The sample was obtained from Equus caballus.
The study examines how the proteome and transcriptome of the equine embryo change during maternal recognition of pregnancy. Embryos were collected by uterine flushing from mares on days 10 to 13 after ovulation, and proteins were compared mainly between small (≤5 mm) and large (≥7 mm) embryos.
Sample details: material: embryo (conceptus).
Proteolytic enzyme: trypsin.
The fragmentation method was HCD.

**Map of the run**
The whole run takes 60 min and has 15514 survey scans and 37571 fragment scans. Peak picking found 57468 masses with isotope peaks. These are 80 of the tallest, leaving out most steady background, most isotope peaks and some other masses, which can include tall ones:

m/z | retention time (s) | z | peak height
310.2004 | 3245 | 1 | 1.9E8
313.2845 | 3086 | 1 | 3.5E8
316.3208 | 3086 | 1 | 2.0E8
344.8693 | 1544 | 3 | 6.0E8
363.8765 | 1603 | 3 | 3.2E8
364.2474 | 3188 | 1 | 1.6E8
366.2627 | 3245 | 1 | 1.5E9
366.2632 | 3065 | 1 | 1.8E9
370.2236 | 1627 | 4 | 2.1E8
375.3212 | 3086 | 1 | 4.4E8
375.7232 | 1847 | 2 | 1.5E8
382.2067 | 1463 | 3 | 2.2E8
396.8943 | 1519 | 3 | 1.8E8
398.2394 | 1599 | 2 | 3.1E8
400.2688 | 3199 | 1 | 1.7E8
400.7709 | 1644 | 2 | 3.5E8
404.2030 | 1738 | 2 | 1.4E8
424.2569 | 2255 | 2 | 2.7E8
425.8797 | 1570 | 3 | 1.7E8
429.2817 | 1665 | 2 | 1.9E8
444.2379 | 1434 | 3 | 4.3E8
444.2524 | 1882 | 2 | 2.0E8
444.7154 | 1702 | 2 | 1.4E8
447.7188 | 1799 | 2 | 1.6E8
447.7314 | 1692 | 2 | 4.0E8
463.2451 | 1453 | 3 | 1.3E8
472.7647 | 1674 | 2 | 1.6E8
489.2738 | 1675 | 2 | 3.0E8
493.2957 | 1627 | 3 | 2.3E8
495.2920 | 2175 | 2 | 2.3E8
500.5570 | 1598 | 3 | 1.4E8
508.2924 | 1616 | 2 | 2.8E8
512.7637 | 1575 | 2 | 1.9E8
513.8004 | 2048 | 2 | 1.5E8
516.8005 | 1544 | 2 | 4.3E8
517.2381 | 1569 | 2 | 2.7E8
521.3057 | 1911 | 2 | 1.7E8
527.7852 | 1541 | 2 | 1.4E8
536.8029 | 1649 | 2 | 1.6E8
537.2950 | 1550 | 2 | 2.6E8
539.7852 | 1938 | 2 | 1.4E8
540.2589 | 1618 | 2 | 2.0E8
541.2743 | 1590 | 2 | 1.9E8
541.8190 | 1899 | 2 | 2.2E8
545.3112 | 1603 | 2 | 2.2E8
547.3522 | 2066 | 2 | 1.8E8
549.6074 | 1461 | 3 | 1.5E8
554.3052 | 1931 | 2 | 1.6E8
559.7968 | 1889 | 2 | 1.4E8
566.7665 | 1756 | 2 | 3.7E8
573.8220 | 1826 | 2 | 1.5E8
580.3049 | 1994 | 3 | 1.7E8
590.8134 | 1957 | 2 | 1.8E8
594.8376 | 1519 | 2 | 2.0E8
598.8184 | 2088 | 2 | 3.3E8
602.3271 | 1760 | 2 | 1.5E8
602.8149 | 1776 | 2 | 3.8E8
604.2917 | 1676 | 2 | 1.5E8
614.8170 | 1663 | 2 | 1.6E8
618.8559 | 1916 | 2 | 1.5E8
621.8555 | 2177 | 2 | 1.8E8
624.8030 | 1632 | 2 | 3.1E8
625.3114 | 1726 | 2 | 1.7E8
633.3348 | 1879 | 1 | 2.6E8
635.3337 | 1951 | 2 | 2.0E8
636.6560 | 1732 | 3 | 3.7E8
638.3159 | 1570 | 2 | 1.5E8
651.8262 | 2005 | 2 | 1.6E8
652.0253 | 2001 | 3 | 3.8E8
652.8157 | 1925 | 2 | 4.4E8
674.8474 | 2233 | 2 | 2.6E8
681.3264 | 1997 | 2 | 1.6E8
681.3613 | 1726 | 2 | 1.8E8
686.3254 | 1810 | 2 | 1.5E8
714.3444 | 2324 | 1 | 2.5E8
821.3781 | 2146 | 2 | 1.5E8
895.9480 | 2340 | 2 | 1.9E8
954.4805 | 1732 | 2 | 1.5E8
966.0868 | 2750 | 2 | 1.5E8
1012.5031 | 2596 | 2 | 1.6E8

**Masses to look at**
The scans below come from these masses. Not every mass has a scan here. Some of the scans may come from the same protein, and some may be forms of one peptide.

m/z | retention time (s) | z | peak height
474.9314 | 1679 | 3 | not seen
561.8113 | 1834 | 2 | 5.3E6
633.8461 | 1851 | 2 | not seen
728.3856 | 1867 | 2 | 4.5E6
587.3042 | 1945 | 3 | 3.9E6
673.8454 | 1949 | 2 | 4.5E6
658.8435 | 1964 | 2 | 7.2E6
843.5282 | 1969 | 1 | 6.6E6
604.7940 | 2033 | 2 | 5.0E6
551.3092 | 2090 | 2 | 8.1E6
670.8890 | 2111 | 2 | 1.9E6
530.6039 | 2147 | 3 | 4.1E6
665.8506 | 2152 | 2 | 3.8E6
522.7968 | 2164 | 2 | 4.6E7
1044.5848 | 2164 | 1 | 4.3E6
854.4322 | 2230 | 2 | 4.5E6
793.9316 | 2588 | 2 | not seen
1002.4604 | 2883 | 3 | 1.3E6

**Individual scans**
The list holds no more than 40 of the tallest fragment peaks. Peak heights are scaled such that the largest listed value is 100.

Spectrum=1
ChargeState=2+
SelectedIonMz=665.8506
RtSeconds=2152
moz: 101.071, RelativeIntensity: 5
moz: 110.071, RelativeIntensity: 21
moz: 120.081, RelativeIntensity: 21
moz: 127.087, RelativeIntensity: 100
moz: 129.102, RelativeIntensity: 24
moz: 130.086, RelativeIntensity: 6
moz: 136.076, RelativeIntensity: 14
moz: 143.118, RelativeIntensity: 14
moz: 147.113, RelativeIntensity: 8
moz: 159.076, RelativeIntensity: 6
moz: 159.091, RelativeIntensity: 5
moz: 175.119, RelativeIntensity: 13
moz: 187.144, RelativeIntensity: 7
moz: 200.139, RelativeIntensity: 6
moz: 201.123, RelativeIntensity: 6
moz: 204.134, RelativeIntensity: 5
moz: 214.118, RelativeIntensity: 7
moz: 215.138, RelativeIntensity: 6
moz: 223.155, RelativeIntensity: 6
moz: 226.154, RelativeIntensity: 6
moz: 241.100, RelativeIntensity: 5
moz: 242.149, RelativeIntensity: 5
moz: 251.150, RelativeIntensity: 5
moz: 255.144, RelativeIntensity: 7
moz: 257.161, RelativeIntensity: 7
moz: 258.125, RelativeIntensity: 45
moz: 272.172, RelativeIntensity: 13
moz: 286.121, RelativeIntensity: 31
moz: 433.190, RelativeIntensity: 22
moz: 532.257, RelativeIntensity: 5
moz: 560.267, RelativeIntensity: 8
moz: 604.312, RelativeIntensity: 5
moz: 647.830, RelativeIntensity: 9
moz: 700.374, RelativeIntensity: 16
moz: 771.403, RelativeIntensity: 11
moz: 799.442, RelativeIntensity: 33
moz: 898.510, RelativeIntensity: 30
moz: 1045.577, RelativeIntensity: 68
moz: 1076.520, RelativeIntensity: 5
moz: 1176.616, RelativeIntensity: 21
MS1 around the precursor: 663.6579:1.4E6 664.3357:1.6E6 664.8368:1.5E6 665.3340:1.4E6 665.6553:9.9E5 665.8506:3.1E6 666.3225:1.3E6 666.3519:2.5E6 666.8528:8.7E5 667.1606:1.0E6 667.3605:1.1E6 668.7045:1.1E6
Annotated peaks: a1 = 127.087 | y9 = 1045.577 | a2 = 258.125 | y7 = 799.442 | b2 = 286.121 | y8 = 898.510 | b3 = 433.190 | y10 = 1176.616 | imm F = 120.081 | y6 = 700.374 | y1 = 175.119 | y2 = 272.172 | internal-VN = 214.118 | y2-17 = 255.144 | b4 = 532.257
Potential peptides:
* [Carbamidomethyl]-PMFVVNTNVPR (leaning, 80%)
Source protein: Macrophage migration inhibitory factor (MIF, F6S243), if the peptide is right

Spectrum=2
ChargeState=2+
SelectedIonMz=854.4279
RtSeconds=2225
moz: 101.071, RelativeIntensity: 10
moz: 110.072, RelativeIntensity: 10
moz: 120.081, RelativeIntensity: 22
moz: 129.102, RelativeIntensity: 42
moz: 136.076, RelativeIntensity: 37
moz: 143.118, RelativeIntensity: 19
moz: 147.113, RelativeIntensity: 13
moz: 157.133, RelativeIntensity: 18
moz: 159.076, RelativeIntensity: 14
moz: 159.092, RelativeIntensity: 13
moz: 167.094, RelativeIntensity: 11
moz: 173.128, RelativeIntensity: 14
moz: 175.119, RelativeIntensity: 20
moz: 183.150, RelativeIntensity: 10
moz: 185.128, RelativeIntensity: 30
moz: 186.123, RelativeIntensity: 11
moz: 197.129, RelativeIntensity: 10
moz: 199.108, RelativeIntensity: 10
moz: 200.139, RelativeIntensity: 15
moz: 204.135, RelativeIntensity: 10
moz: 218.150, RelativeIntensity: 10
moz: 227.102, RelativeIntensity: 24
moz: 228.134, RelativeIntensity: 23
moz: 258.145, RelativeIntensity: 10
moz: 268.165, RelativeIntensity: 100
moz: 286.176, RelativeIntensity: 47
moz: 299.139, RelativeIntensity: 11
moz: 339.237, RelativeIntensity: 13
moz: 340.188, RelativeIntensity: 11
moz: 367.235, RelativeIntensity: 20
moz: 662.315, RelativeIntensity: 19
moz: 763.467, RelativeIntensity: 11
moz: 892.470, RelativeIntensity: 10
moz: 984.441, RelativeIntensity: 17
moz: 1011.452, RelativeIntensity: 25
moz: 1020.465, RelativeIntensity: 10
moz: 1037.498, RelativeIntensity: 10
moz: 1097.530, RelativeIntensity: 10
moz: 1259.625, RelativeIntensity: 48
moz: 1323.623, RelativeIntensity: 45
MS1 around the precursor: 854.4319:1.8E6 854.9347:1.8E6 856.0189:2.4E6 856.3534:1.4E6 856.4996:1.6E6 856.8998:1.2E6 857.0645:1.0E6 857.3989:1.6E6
Annotated peaks: nothing assigned
Potential peptides: no peptide assigned

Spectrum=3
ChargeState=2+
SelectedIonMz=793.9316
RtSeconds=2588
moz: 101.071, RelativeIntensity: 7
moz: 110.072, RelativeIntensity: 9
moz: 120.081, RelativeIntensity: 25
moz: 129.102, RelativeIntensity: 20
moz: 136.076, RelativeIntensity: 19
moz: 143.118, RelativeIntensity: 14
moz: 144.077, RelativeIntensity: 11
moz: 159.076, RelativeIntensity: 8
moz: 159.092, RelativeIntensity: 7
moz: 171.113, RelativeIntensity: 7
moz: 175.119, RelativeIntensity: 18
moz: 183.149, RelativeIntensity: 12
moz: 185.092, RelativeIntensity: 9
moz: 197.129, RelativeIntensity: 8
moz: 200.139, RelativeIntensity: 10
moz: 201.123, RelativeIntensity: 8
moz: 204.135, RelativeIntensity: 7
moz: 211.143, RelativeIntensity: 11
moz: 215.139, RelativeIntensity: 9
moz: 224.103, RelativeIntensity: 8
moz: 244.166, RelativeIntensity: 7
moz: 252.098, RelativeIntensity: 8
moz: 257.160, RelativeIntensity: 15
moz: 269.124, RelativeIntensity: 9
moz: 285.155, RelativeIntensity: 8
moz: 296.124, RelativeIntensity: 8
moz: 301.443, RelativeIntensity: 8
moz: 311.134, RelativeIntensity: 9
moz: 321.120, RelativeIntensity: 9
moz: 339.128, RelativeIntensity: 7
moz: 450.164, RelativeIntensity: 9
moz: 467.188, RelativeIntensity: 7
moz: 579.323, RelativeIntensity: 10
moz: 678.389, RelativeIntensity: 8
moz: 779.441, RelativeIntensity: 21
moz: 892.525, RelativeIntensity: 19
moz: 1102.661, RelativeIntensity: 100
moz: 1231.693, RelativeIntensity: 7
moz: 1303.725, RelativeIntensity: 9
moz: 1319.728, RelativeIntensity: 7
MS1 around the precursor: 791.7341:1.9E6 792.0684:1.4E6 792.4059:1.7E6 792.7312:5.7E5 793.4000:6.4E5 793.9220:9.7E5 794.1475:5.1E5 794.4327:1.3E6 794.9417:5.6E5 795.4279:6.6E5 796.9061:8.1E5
Annotated peaks: y10 = 1102.661 | imm F = 120.081 | y7 = 779.441 | y8 = 892.525 | y1 = 175.119 | internal-PI-28 = 183.149 | internal-PI = 211.143 | a2 = 144.077 | y5 = 579.323 | b3 = 269.124 | internal-LT = 215.139 | internal-PS = 185.092 | internal-LT-18 = 197.129 | b3-17 = 252.098 | y6 = 678.389 | internal-TV = 201.123 | y11 = 1231.693 | b4-17 = 339.128 | b5-18 = 467.188
Potential peptides:
* NGPSEPILTVSLFGR (confident, 99%)
Source protein: Vanin 2 (VNN1, A0A5F5Q314)

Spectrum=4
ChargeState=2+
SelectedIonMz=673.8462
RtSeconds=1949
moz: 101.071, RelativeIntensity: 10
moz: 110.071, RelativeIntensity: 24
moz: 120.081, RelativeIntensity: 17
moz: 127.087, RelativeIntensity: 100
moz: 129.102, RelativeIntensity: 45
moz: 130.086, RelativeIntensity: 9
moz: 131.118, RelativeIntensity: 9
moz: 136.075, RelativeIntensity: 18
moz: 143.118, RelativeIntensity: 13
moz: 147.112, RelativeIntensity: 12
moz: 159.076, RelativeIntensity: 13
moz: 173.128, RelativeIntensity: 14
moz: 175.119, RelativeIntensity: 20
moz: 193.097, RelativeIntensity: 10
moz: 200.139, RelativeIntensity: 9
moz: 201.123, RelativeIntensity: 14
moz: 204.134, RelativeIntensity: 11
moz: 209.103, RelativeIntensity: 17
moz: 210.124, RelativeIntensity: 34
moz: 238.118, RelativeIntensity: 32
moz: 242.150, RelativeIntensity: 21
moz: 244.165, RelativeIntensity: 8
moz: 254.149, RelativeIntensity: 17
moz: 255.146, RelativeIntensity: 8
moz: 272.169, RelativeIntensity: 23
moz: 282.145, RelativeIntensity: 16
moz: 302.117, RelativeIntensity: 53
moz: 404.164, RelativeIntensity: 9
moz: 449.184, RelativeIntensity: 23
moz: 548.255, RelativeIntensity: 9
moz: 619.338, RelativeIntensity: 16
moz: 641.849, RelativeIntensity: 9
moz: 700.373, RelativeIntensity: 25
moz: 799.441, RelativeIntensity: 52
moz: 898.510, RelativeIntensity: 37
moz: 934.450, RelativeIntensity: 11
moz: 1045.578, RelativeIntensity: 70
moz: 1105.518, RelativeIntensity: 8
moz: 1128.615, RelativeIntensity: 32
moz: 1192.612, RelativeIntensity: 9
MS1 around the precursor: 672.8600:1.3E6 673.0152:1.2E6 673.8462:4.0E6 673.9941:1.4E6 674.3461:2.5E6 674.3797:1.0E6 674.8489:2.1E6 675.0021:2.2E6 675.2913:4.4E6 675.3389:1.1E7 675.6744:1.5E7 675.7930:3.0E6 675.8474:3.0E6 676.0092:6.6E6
Annotated peaks: a1 = 127.087 | y9 = 1045.578 | b2 = 302.117 | y7 = 799.441 | y8 = 898.510 | b2-64 = 238.118 | y10-64 = 1128.615 | y6 = 700.373 | b3 = 449.184 | y2 = 272.169 | y1 = 175.119 | imm F = 120.081 | p-64^2 = 641.849 | y10 = 1192.612 | b4 = 548.255 | y2-17 = 255.146
Potential peptides:
* [Carbamidomethyl]-PM[Oxidation]FVVNTNVPR (fairly confident, 85%)
Source protein: Macrophage migration inhibitory factor (MIF, F6S243)

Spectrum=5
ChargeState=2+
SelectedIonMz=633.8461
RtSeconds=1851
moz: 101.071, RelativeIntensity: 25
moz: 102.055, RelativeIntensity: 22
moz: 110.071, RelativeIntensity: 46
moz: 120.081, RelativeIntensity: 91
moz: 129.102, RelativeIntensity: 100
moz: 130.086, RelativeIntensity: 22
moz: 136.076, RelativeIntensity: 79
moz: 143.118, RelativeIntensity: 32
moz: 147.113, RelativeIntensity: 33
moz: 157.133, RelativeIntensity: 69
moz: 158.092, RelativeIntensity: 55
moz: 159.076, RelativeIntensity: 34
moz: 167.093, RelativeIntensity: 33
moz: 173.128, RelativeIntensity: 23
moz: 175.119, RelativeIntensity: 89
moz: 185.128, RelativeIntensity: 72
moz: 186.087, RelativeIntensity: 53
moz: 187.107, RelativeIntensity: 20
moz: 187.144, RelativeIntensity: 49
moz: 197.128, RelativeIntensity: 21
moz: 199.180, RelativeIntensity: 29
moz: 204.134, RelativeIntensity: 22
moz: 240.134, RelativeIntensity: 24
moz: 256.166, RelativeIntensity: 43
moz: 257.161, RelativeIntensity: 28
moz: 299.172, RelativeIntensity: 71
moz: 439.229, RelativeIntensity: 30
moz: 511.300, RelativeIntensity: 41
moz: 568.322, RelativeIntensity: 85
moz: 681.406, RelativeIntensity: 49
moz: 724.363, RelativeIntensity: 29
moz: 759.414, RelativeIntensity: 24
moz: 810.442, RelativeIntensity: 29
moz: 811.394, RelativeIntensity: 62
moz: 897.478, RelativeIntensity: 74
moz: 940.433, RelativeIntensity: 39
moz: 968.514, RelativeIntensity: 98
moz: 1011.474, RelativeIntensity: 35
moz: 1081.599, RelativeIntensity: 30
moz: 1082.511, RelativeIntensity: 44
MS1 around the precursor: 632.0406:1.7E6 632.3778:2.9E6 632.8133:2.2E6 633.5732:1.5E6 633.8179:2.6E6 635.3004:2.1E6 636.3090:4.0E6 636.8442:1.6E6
Annotated peaks: y10 = 968.514 | y1 = 175.119 | y6 = 568.322 | y9 = 897.478 | b3 = 299.172 | a2 = 158.092 | b2 = 186.087 | y7 = 681.406 | y5 = 511.300 | y11 = 1081.599 | b5-18 = 439.229 | y8 = 810.442 | internal-APA = 240.134 | imm E = 102.055
Potential peptides:
* NALASELGPAPAR (confident, 99%)
Source protein: Sphingosine-1-phosphate phosphatase 1 (SGPP1, F7AFM7)
Another precursor seems to contribute: ALAAESGLDTYR [z=2] - b2 = 185.128 | b3 = 256.166 | y6 = 724.363 | y7 = 811.394 | y8 = 940.433 | y9 = 1011.474 | y10 = 1082.511

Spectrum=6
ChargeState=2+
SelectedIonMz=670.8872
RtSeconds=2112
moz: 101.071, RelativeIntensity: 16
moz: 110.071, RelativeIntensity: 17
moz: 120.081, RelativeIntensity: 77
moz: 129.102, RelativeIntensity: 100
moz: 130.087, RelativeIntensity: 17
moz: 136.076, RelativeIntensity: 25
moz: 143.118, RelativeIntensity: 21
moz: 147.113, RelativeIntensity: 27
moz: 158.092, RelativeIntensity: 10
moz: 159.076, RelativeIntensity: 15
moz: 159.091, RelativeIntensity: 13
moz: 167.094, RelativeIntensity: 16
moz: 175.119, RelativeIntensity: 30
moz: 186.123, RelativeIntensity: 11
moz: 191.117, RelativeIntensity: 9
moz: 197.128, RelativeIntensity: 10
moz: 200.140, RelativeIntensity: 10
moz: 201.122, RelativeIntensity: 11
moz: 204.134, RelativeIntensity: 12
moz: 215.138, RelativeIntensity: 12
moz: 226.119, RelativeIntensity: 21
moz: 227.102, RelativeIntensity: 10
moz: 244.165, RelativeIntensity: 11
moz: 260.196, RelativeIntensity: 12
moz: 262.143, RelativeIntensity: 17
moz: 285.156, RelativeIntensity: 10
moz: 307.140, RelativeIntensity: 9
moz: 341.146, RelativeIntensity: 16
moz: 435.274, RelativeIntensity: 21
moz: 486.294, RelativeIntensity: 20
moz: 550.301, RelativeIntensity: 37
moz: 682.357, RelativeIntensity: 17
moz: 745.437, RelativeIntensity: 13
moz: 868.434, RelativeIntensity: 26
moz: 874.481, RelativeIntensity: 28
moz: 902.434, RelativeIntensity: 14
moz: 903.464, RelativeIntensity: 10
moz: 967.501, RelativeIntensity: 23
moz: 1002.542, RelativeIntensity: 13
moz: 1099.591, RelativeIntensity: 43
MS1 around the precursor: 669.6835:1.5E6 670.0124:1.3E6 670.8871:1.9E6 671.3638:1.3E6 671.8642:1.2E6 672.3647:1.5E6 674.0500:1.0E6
Annotated peaks: y9 = 1099.591 | y9^2 = 550.301 | y1 = 175.119 | y7 = 874.481 | imm Q = 101.071 | y6 = 745.437 | y8 = 1002.542 | y1-17 = 158.092
Potential peptides:
* KLPQELC[Carbamidomethyl]ALIR (fairly confident, 95%)
Source protein: Mitochondrial-processing peptidase subunit alpha (PMPCA, A0A9L0SL90)

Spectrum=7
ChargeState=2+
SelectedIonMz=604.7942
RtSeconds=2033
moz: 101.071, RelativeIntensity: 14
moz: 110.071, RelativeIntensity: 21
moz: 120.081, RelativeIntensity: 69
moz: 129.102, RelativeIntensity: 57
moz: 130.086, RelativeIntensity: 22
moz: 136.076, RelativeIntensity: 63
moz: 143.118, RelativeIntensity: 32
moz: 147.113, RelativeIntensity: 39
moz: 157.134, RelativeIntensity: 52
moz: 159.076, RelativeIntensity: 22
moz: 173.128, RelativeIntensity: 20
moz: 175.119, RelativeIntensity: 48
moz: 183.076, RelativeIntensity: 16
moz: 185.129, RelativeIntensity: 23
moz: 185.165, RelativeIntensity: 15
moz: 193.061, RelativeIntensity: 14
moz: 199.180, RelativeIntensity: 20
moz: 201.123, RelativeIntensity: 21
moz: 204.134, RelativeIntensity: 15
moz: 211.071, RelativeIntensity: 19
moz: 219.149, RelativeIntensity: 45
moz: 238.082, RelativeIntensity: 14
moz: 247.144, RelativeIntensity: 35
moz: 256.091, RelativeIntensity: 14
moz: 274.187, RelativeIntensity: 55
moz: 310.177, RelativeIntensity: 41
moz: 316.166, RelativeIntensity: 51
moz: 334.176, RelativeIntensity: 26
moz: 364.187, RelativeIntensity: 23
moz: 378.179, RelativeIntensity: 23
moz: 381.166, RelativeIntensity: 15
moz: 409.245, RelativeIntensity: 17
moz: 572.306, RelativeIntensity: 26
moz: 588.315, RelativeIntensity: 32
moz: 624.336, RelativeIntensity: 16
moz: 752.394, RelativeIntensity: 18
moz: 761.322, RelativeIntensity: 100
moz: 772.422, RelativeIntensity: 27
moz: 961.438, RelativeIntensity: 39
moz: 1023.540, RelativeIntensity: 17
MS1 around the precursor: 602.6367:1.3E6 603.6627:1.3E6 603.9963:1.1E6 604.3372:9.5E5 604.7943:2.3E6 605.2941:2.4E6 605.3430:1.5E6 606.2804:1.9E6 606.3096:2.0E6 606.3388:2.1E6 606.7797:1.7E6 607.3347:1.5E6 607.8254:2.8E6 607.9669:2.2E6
Annotated peaks: y6 = 761.322 | imm F = 120.081 | y2 = 274.187 | b3-18 = 316.166 | y1 = 175.119 | a2 = 219.149 | y8 = 961.438 | b2 = 247.144 | b3 = 334.176 | y6^2 = 381.166
Potential peptides:
* VFSIPC[Carbamidomethyl]DDVR as its M+1 isotope (confident, 99%)
Source protein: Sphingosine-1-phosphate phosphatase 1 (SGPP1, F7AFM7)

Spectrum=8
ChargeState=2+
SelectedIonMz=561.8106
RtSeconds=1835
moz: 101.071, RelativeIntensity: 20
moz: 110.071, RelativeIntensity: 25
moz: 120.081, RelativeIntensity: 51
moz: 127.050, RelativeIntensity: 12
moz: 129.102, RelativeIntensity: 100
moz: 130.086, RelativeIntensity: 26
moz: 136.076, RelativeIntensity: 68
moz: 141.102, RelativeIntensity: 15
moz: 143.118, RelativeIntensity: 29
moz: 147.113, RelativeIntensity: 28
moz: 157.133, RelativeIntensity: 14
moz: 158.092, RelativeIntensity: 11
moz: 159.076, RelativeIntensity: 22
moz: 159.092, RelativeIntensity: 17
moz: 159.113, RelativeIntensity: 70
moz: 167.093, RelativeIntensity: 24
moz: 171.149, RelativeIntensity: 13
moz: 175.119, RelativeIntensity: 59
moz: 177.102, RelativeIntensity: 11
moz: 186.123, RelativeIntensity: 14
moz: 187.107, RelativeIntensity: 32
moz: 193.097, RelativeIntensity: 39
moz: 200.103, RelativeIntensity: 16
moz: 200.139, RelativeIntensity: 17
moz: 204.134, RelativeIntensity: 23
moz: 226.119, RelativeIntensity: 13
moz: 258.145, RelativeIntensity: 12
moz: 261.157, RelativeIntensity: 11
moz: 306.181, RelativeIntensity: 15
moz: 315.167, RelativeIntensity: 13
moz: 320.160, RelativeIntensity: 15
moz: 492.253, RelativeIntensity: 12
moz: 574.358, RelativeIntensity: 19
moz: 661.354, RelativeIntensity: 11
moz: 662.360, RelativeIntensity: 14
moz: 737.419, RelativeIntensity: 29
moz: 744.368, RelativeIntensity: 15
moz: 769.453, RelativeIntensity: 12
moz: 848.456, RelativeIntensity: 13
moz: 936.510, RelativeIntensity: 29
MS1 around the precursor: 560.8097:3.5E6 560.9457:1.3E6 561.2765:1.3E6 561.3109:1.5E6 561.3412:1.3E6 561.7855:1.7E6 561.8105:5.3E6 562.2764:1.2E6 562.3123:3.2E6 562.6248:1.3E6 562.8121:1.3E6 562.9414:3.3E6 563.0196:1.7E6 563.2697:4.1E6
Annotated peaks: y1-18 = 129.102 | a2 = 159.113 | imm Y = 136.076 | b2 = 187.107 | y7 = 737.419 | y9 = 936.510 | y1 = 147.113 | y1-17 = 130.086 | imm Q = 101.071 | y6 = 574.358 | y8-17 = 848.456 | b3 = 258.145
Potential peptides:
* SVAQYTGGIVK (confident, 99%)
Source protein: Mitochondrial-processing peptidase subunit alpha (PMPCA, A0A9L0SL90)

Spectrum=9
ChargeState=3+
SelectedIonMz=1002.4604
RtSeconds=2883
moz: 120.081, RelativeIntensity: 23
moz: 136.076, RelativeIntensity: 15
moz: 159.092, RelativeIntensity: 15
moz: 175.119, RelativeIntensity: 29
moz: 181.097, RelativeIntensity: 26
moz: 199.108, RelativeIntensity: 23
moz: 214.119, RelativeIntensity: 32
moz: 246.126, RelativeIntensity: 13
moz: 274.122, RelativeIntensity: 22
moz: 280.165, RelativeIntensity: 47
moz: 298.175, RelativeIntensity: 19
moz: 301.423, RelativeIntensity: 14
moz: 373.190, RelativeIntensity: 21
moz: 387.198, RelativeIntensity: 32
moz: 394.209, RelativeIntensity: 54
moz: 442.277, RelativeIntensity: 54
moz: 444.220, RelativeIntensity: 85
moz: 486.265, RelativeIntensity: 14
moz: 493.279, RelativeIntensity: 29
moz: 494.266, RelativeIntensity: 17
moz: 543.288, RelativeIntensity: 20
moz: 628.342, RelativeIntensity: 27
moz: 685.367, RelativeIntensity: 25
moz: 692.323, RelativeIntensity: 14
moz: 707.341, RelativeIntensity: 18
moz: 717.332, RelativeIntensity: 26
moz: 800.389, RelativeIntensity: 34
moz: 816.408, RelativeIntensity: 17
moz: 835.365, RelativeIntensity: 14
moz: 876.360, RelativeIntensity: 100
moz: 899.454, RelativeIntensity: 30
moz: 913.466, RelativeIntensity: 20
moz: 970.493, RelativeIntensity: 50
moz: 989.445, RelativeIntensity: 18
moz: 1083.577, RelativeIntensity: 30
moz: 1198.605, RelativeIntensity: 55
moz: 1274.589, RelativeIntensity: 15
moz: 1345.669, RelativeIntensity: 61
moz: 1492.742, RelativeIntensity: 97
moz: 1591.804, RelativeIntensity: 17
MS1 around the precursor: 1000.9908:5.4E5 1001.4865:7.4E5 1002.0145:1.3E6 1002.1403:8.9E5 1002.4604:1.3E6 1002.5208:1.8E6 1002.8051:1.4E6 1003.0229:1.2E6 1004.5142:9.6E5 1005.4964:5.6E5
Annotated peaks: y7 = 876.360 | y1 = 175.119 | imm F = 120.081 | y8 = 989.445 | imm Y = 136.076 | imm W = 159.092
Potential peptides:
* ETIFPYLEDVPDPQANWIPC[Carbamidomethyl]QDSNR as its M+1 isotope (doubtful, 30%)
* ETIFPYLEDVPDPQAN[Deamidated]WIPC[Carbamidomethyl]QDSNR (doubtful, 15%)
* ETIFPYLEDVPDPQ[Deamidated]ANWIPC[Carbamidomethyl]QDSNR (doubtful, 10%)
Deamidation and a 13C precursor both add about 1 Da.
Source protein: Vanin 2 (VNN1, A0A5F5Q314), if the peptide is right

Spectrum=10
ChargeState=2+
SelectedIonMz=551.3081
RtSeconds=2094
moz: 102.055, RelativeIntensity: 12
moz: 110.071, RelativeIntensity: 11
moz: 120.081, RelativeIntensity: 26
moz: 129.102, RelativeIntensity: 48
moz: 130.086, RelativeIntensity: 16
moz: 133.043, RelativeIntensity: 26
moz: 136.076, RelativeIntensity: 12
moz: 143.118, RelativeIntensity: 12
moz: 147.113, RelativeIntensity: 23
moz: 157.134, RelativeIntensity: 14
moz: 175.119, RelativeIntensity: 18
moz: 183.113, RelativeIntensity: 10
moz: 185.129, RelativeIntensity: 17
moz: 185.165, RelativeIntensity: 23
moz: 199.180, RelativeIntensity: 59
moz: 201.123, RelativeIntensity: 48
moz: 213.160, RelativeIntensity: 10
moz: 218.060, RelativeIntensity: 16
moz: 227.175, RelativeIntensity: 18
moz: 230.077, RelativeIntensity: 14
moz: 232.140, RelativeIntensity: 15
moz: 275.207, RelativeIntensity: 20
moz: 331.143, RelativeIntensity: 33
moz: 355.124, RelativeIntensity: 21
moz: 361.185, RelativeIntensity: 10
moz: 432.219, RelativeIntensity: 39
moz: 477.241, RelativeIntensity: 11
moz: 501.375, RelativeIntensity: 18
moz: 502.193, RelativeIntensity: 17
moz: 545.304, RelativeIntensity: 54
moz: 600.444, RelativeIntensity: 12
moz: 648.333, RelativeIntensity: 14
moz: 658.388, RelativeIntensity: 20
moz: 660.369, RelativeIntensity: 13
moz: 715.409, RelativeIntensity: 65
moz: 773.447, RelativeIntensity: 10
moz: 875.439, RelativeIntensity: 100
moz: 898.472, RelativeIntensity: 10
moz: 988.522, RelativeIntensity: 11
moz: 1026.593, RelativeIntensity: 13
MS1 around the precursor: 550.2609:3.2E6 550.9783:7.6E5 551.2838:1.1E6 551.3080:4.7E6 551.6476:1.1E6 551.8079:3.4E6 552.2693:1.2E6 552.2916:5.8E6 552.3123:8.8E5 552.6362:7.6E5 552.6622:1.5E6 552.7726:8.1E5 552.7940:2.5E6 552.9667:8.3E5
Annotated peaks: y7 = 875.439 | y6 = 715.409 | a2 = 199.180 | y4 = 545.304 | y3 = 432.219 | internal-LC[Carbamidomethyl]G = 331.143 | imm C(cam) = 133.043 | y5 = 658.388 | y1 = 175.119 | b2 = 227.175 | internal-LA = 185.129 | internal-C[Carbamidomethyl]G = 218.060 | internal-LA-28 = 157.134 | y8 = 988.522 | y2 = 361.185
Potential peptides:
* LLC[Carbamidomethyl]GLLAE[Carbamidomethyl]R (leaning, 75%)
Source protein: Macrophage migration inhibitory factor (MIF, F6S243), if the peptide is right

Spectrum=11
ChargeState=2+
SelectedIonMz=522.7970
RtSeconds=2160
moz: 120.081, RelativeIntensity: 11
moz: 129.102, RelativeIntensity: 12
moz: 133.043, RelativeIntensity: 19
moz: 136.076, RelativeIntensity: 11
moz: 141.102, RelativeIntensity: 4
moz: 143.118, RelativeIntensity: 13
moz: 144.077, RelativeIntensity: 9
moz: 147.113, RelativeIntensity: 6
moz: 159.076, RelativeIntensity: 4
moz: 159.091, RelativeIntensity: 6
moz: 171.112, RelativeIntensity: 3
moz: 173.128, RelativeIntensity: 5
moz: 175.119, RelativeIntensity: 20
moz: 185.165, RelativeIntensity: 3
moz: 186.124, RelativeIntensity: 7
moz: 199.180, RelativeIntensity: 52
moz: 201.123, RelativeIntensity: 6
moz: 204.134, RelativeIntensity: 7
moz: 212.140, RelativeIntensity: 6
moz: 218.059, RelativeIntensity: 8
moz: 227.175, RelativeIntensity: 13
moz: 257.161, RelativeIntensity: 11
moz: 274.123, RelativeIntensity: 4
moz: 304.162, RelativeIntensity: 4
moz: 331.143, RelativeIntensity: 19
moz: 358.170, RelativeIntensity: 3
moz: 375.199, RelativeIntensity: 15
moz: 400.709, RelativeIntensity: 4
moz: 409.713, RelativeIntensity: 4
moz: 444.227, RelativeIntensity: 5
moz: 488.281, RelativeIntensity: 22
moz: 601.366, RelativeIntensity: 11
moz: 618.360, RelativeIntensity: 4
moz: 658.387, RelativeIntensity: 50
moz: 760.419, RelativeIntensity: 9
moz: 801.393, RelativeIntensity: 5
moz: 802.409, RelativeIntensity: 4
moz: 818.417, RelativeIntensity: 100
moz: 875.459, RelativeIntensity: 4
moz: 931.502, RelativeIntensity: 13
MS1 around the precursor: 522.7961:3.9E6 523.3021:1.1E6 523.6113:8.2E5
Annotated peaks: y7 = 818.417 | a2 = 199.180 | y6 = 658.387 | y4 = 488.281 | y1 = 175.119 | imm C(cam) = 133.043 | internal-LC[Carbamidomethyl]G = 331.143 | y3 = 375.199 | internal-GL-28 = 143.118 | b2 = 227.175 | y8 = 931.502 | y5 = 601.366 | internal-C[Carbamidomethyl]G = 218.059 | b4 = 444.227 | y7-17 = 801.393 | y7^2 = 409.713 | internal-LC[Carbamidomethyl] = 274.123 | y7-18^2 = 400.709 | y2 = 304.162 | internal-GL = 171.112 | y3-17 = 358.170
Potential peptides:
* LLC[Carbamidomethyl]GLLAER (confident, 99%)
Source protein: Macrophage migration inhibitory factor (MIF, F6S243)

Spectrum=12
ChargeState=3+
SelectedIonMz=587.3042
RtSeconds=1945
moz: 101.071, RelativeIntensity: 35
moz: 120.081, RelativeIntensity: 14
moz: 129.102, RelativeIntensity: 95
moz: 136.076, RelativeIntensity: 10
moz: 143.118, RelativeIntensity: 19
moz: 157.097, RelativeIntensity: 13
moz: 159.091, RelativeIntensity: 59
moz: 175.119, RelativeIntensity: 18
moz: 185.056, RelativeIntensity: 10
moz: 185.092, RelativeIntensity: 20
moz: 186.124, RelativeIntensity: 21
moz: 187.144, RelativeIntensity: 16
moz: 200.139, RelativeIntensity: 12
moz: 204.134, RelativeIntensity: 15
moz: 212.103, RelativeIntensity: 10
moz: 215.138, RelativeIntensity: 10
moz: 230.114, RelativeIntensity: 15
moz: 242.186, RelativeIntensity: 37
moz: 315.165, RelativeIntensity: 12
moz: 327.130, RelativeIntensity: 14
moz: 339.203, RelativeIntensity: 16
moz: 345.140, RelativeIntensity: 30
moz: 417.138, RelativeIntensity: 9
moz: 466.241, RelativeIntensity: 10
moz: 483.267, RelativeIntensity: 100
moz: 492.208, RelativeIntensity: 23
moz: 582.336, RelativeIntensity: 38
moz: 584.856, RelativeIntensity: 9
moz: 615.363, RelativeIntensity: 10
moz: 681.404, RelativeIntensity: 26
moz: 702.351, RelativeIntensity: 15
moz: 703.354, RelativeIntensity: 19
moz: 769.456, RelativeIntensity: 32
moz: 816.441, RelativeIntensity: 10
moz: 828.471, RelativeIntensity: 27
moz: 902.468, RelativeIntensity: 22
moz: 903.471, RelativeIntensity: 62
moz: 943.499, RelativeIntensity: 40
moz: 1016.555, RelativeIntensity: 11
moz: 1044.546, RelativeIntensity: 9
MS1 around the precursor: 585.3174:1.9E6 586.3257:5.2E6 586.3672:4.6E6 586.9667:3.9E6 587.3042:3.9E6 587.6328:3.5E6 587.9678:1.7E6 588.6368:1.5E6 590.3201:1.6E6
Annotated peaks: nothing assigned
Potential peptides: unidentified

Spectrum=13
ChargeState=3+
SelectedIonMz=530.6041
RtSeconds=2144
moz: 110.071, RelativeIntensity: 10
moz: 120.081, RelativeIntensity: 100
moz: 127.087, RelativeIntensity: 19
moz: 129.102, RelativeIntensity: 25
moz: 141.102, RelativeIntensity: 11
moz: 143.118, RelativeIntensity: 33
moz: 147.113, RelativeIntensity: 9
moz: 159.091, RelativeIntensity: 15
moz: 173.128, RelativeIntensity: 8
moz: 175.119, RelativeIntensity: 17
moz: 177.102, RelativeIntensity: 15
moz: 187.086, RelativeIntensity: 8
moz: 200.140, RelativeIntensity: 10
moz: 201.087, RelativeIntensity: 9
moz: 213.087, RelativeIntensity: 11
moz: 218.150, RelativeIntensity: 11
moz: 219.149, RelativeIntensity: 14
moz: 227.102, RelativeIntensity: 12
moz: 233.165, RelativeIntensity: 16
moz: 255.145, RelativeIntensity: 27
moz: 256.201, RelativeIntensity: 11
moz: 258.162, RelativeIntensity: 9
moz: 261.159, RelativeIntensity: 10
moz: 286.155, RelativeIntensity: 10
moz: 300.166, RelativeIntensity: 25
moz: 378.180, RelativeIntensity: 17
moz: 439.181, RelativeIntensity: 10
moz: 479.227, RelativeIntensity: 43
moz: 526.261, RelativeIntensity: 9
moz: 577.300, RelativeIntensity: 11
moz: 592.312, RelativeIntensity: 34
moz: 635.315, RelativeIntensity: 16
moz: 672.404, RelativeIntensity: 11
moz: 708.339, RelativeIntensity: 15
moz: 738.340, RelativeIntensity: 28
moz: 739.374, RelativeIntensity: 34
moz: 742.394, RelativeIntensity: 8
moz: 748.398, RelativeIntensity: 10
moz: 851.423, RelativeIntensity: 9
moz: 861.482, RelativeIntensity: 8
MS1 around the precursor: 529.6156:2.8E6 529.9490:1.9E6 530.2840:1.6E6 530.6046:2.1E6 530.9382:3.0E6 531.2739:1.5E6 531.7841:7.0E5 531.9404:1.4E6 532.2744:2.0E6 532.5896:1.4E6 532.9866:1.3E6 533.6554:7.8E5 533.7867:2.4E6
Annotated peaks: imm F = 120.081 | y4 = 479.227 | y5 = 592.312 | y6 = 739.374 | b7 = 738.340 | y1-18 = 129.102 | b3 = 300.166 | y3 = 378.180 | internal-IF-28 = 233.165 | internal-PE = 227.102 | internal-PD = 213.087 | y2 = 218.150 | y2-18 = 200.140 | internal-IF = 261.159 | internal-PEPD = 439.181 | b5 = 526.261 | y1 = 147.113 | b8 = 851.423
Potential peptides:
* KGNPEPDIFLTC[Carbamidomethyl]AK (leaning, 75%)

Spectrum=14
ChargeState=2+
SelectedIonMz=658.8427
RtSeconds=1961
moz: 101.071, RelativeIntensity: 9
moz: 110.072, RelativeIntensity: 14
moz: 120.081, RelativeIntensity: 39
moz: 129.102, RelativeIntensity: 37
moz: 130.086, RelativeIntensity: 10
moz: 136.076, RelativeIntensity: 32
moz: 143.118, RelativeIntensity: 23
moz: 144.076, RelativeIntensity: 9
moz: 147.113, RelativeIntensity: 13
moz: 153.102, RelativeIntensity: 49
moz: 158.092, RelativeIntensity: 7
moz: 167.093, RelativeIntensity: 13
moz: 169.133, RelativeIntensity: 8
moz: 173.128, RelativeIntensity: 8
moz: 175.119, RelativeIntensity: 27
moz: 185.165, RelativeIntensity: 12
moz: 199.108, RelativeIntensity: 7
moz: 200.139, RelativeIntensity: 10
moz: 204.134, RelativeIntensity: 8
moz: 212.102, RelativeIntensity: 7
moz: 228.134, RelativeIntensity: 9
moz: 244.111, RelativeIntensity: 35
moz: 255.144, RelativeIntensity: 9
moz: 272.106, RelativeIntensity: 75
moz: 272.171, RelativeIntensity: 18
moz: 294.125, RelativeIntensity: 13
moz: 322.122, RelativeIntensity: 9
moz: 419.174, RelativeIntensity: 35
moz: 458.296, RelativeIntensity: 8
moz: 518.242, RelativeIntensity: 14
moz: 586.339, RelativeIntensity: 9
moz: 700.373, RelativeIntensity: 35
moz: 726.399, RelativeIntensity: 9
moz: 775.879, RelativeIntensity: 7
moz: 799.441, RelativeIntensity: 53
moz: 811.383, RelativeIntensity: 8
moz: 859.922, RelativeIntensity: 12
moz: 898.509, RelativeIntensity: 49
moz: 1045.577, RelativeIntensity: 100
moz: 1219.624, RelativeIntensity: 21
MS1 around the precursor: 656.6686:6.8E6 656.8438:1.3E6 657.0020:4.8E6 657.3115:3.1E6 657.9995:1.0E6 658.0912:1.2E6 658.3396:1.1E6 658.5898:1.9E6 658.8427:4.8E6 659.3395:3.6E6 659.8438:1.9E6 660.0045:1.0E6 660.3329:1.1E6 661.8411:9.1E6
Against scan 4, the neutral mass is about 30.01 Da lighter. The peaks in common include that scan's y1, y2, y6, y7, y8 and y9. Shifted by that mass: that scan's b2 to 272.106, b3 to 419.174, b4 to 518.242.
Annotated peaks: y9 = 1045.577 | b2 = 272.106 | y7 = 799.441 | y8 = 898.509 | imm F = 120.081 | a2 = 244.111 | y6 = 700.373 | b3 = 419.174 | y1 = 175.119 | y2 = 272.171 | b4 = 518.242 | y2-17 = 255.144 | y1-17 = 158.092
Potential peptides:
* [Carbamyl]-PMFVVNTNVPR (tentative, 60%)
Source protein: Macrophage migration inhibitory factor (MIF, F6S243), if the peptide is right

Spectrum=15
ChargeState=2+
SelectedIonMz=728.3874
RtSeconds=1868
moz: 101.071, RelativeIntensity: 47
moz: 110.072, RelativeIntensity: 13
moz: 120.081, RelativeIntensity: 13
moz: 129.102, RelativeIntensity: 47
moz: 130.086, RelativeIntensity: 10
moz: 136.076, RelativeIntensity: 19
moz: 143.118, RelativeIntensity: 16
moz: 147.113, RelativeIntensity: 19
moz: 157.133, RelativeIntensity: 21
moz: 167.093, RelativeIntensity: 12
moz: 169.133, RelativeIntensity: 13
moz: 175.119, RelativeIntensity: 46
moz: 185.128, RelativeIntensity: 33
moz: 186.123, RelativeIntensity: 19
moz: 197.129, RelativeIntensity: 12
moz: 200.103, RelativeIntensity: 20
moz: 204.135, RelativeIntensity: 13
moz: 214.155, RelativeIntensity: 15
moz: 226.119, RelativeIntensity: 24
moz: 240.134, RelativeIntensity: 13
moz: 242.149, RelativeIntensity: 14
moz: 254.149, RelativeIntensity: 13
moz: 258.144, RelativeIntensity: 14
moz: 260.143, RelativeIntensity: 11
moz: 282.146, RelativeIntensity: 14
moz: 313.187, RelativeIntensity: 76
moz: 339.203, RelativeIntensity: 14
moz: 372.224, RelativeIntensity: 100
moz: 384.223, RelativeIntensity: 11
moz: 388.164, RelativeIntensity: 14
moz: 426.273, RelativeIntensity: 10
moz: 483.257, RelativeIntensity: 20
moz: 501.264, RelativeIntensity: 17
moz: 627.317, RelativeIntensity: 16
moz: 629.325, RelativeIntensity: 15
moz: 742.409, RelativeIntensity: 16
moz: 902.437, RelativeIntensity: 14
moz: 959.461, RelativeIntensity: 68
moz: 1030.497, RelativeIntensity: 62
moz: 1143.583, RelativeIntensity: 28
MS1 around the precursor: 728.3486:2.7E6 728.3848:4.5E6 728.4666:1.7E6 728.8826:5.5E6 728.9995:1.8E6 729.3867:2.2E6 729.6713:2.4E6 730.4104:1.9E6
Annotated peaks: y3 = 372.224 | b3 = 313.187 | y8 = 959.461 | y9 = 1030.497 | imm Q = 101.071 | y1-18 = 129.102 | b2 = 185.128 | y10 = 1143.583 | internal-PQ = 226.119 | a2 = 157.133 | internal-AQ = 200.103 | y4-18 = 483.257 | y1 = 147.113 | y4 = 501.264 | y6 = 742.409 | y11-18^2 = 627.317 | internal-QL-28 = 214.155 | y5 = 629.325 | y2-17 = 258.144 | y7 = 902.437 | internal-QL = 242.149 | internal-AQLA = 384.223 | y1-17 = 130.086 | b4 = 426.273
Potential peptides:
* LAQLAGC[Carbamidomethyl]LQEPQK (confident, 99%)
Source protein: Sphingosine-1-phosphate phosphatase 1 (SGPP1, F7AFM7)

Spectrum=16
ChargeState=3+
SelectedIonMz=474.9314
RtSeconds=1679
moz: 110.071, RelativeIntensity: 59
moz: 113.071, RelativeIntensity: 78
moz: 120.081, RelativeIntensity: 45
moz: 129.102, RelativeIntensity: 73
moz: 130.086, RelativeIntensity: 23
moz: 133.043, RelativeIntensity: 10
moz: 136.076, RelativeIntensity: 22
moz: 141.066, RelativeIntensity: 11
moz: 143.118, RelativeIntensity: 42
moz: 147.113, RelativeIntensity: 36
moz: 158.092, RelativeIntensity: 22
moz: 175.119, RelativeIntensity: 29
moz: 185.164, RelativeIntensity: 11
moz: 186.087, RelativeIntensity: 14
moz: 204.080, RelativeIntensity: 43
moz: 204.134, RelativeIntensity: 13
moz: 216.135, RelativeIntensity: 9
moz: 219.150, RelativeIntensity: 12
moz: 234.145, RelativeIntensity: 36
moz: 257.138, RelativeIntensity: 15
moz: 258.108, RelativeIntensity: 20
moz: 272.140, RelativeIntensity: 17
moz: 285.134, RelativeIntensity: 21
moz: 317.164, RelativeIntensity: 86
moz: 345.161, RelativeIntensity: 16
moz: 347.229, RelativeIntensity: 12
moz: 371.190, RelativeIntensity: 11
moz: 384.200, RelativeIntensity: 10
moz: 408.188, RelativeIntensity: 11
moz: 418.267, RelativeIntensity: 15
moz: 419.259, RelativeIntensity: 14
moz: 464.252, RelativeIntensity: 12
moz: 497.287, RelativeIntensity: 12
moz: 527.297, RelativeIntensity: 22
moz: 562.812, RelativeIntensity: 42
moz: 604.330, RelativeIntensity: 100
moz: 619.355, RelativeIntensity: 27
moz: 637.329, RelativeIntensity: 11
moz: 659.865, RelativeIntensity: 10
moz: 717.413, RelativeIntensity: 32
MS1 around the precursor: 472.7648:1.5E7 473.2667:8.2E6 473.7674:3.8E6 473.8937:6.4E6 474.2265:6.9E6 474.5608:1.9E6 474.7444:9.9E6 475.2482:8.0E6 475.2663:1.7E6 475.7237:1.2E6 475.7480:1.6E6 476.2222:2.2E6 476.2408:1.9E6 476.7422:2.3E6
Annotated peaks: y11^2 = 562.812 | y1 = 175.119 | y12^2 = 619.355 | a2 = 158.092 | y10^2 = 527.297 | b2 = 186.087 | y8^2 = 419.259
Potential peptides:
* NALASELGPAPARR (fairly confident, 90%)
Source protein: Sphingosine-1-phosphate phosphatase 1 (SGPP1, F7AFM7)

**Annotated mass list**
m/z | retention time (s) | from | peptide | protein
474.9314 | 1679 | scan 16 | NALASELGPAPARR | SGPP1
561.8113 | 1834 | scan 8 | SVAQYTGGIVK | PMPCA
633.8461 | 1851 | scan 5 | NALASELGPAPAR | SGPP1
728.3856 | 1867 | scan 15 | LAQLAGC[Carbamidomethyl]LQEPQK | SGPP1
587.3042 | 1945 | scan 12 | unknown | -
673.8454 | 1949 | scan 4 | [Carbamidomethyl]-PM[Oxidation]FVVNTNVPR | MIF
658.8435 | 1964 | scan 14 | [Carbamyl]-PMFVVNTNVPR (uncertain) | MIF, if the peptide is right
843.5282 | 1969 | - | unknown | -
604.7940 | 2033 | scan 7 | VFSIPC[Carbamidomethyl]DDVR as its M+1 isotope | SGPP1
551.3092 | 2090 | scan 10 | LLC[Carbamidomethyl]GLLAE[Carbamidomethyl]R (uncertain) | MIF, if the peptide is right
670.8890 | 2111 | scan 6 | KLPQELC[Carbamidomethyl]ALIR | PMPCA
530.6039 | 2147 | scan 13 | KGNPEPDIFLTC[Carbamidomethyl]AK (uncertain) | -
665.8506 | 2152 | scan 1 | [Carbamidomethyl]-PMFVVNTNVPR (uncertain) | MIF, if the peptide is right
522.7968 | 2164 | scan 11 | LLC[Carbamidomethyl]GLLAER | MIF
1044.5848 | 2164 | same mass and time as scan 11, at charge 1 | LLC[Carbamidomethyl]GLLAER | MIF
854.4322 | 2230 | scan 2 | unknown | -
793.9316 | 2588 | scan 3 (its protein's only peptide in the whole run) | NGPSEPILTVSLFGR | VNN1 (rests on one peptide)
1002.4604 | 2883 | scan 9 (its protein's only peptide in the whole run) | ETIFPYLEDVPDPQANWIPC[Carbamidomethyl]QDSNR as its M+1 isotope (only a guess) | VNN1, if the peptide is right (rests on one peptide)

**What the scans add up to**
- Scans 4 and 11: 2 peptides of Macrophage migration inhibitory factor (MIF, F6S243). These scans cover residues 2-12 and 79-87 of its 115 residues. Scans 1, 10 and 14 may belong here too.
- Scans 5, 7, 15 and 16: 4 peptides of Sphingosine-1-phosphate phosphatase 1 (SGPP1, F7AFM7). These scans cover residues 7-19, 93-106 and 396-405 of its 443 residues.
- Scans 6 and 8: 2 peptides of Mitochondrial-processing peptidase subunit alpha (PMPCA, A0A9L0SL90). These scans cover residues 289-299 and 491-501 of its 556 residues.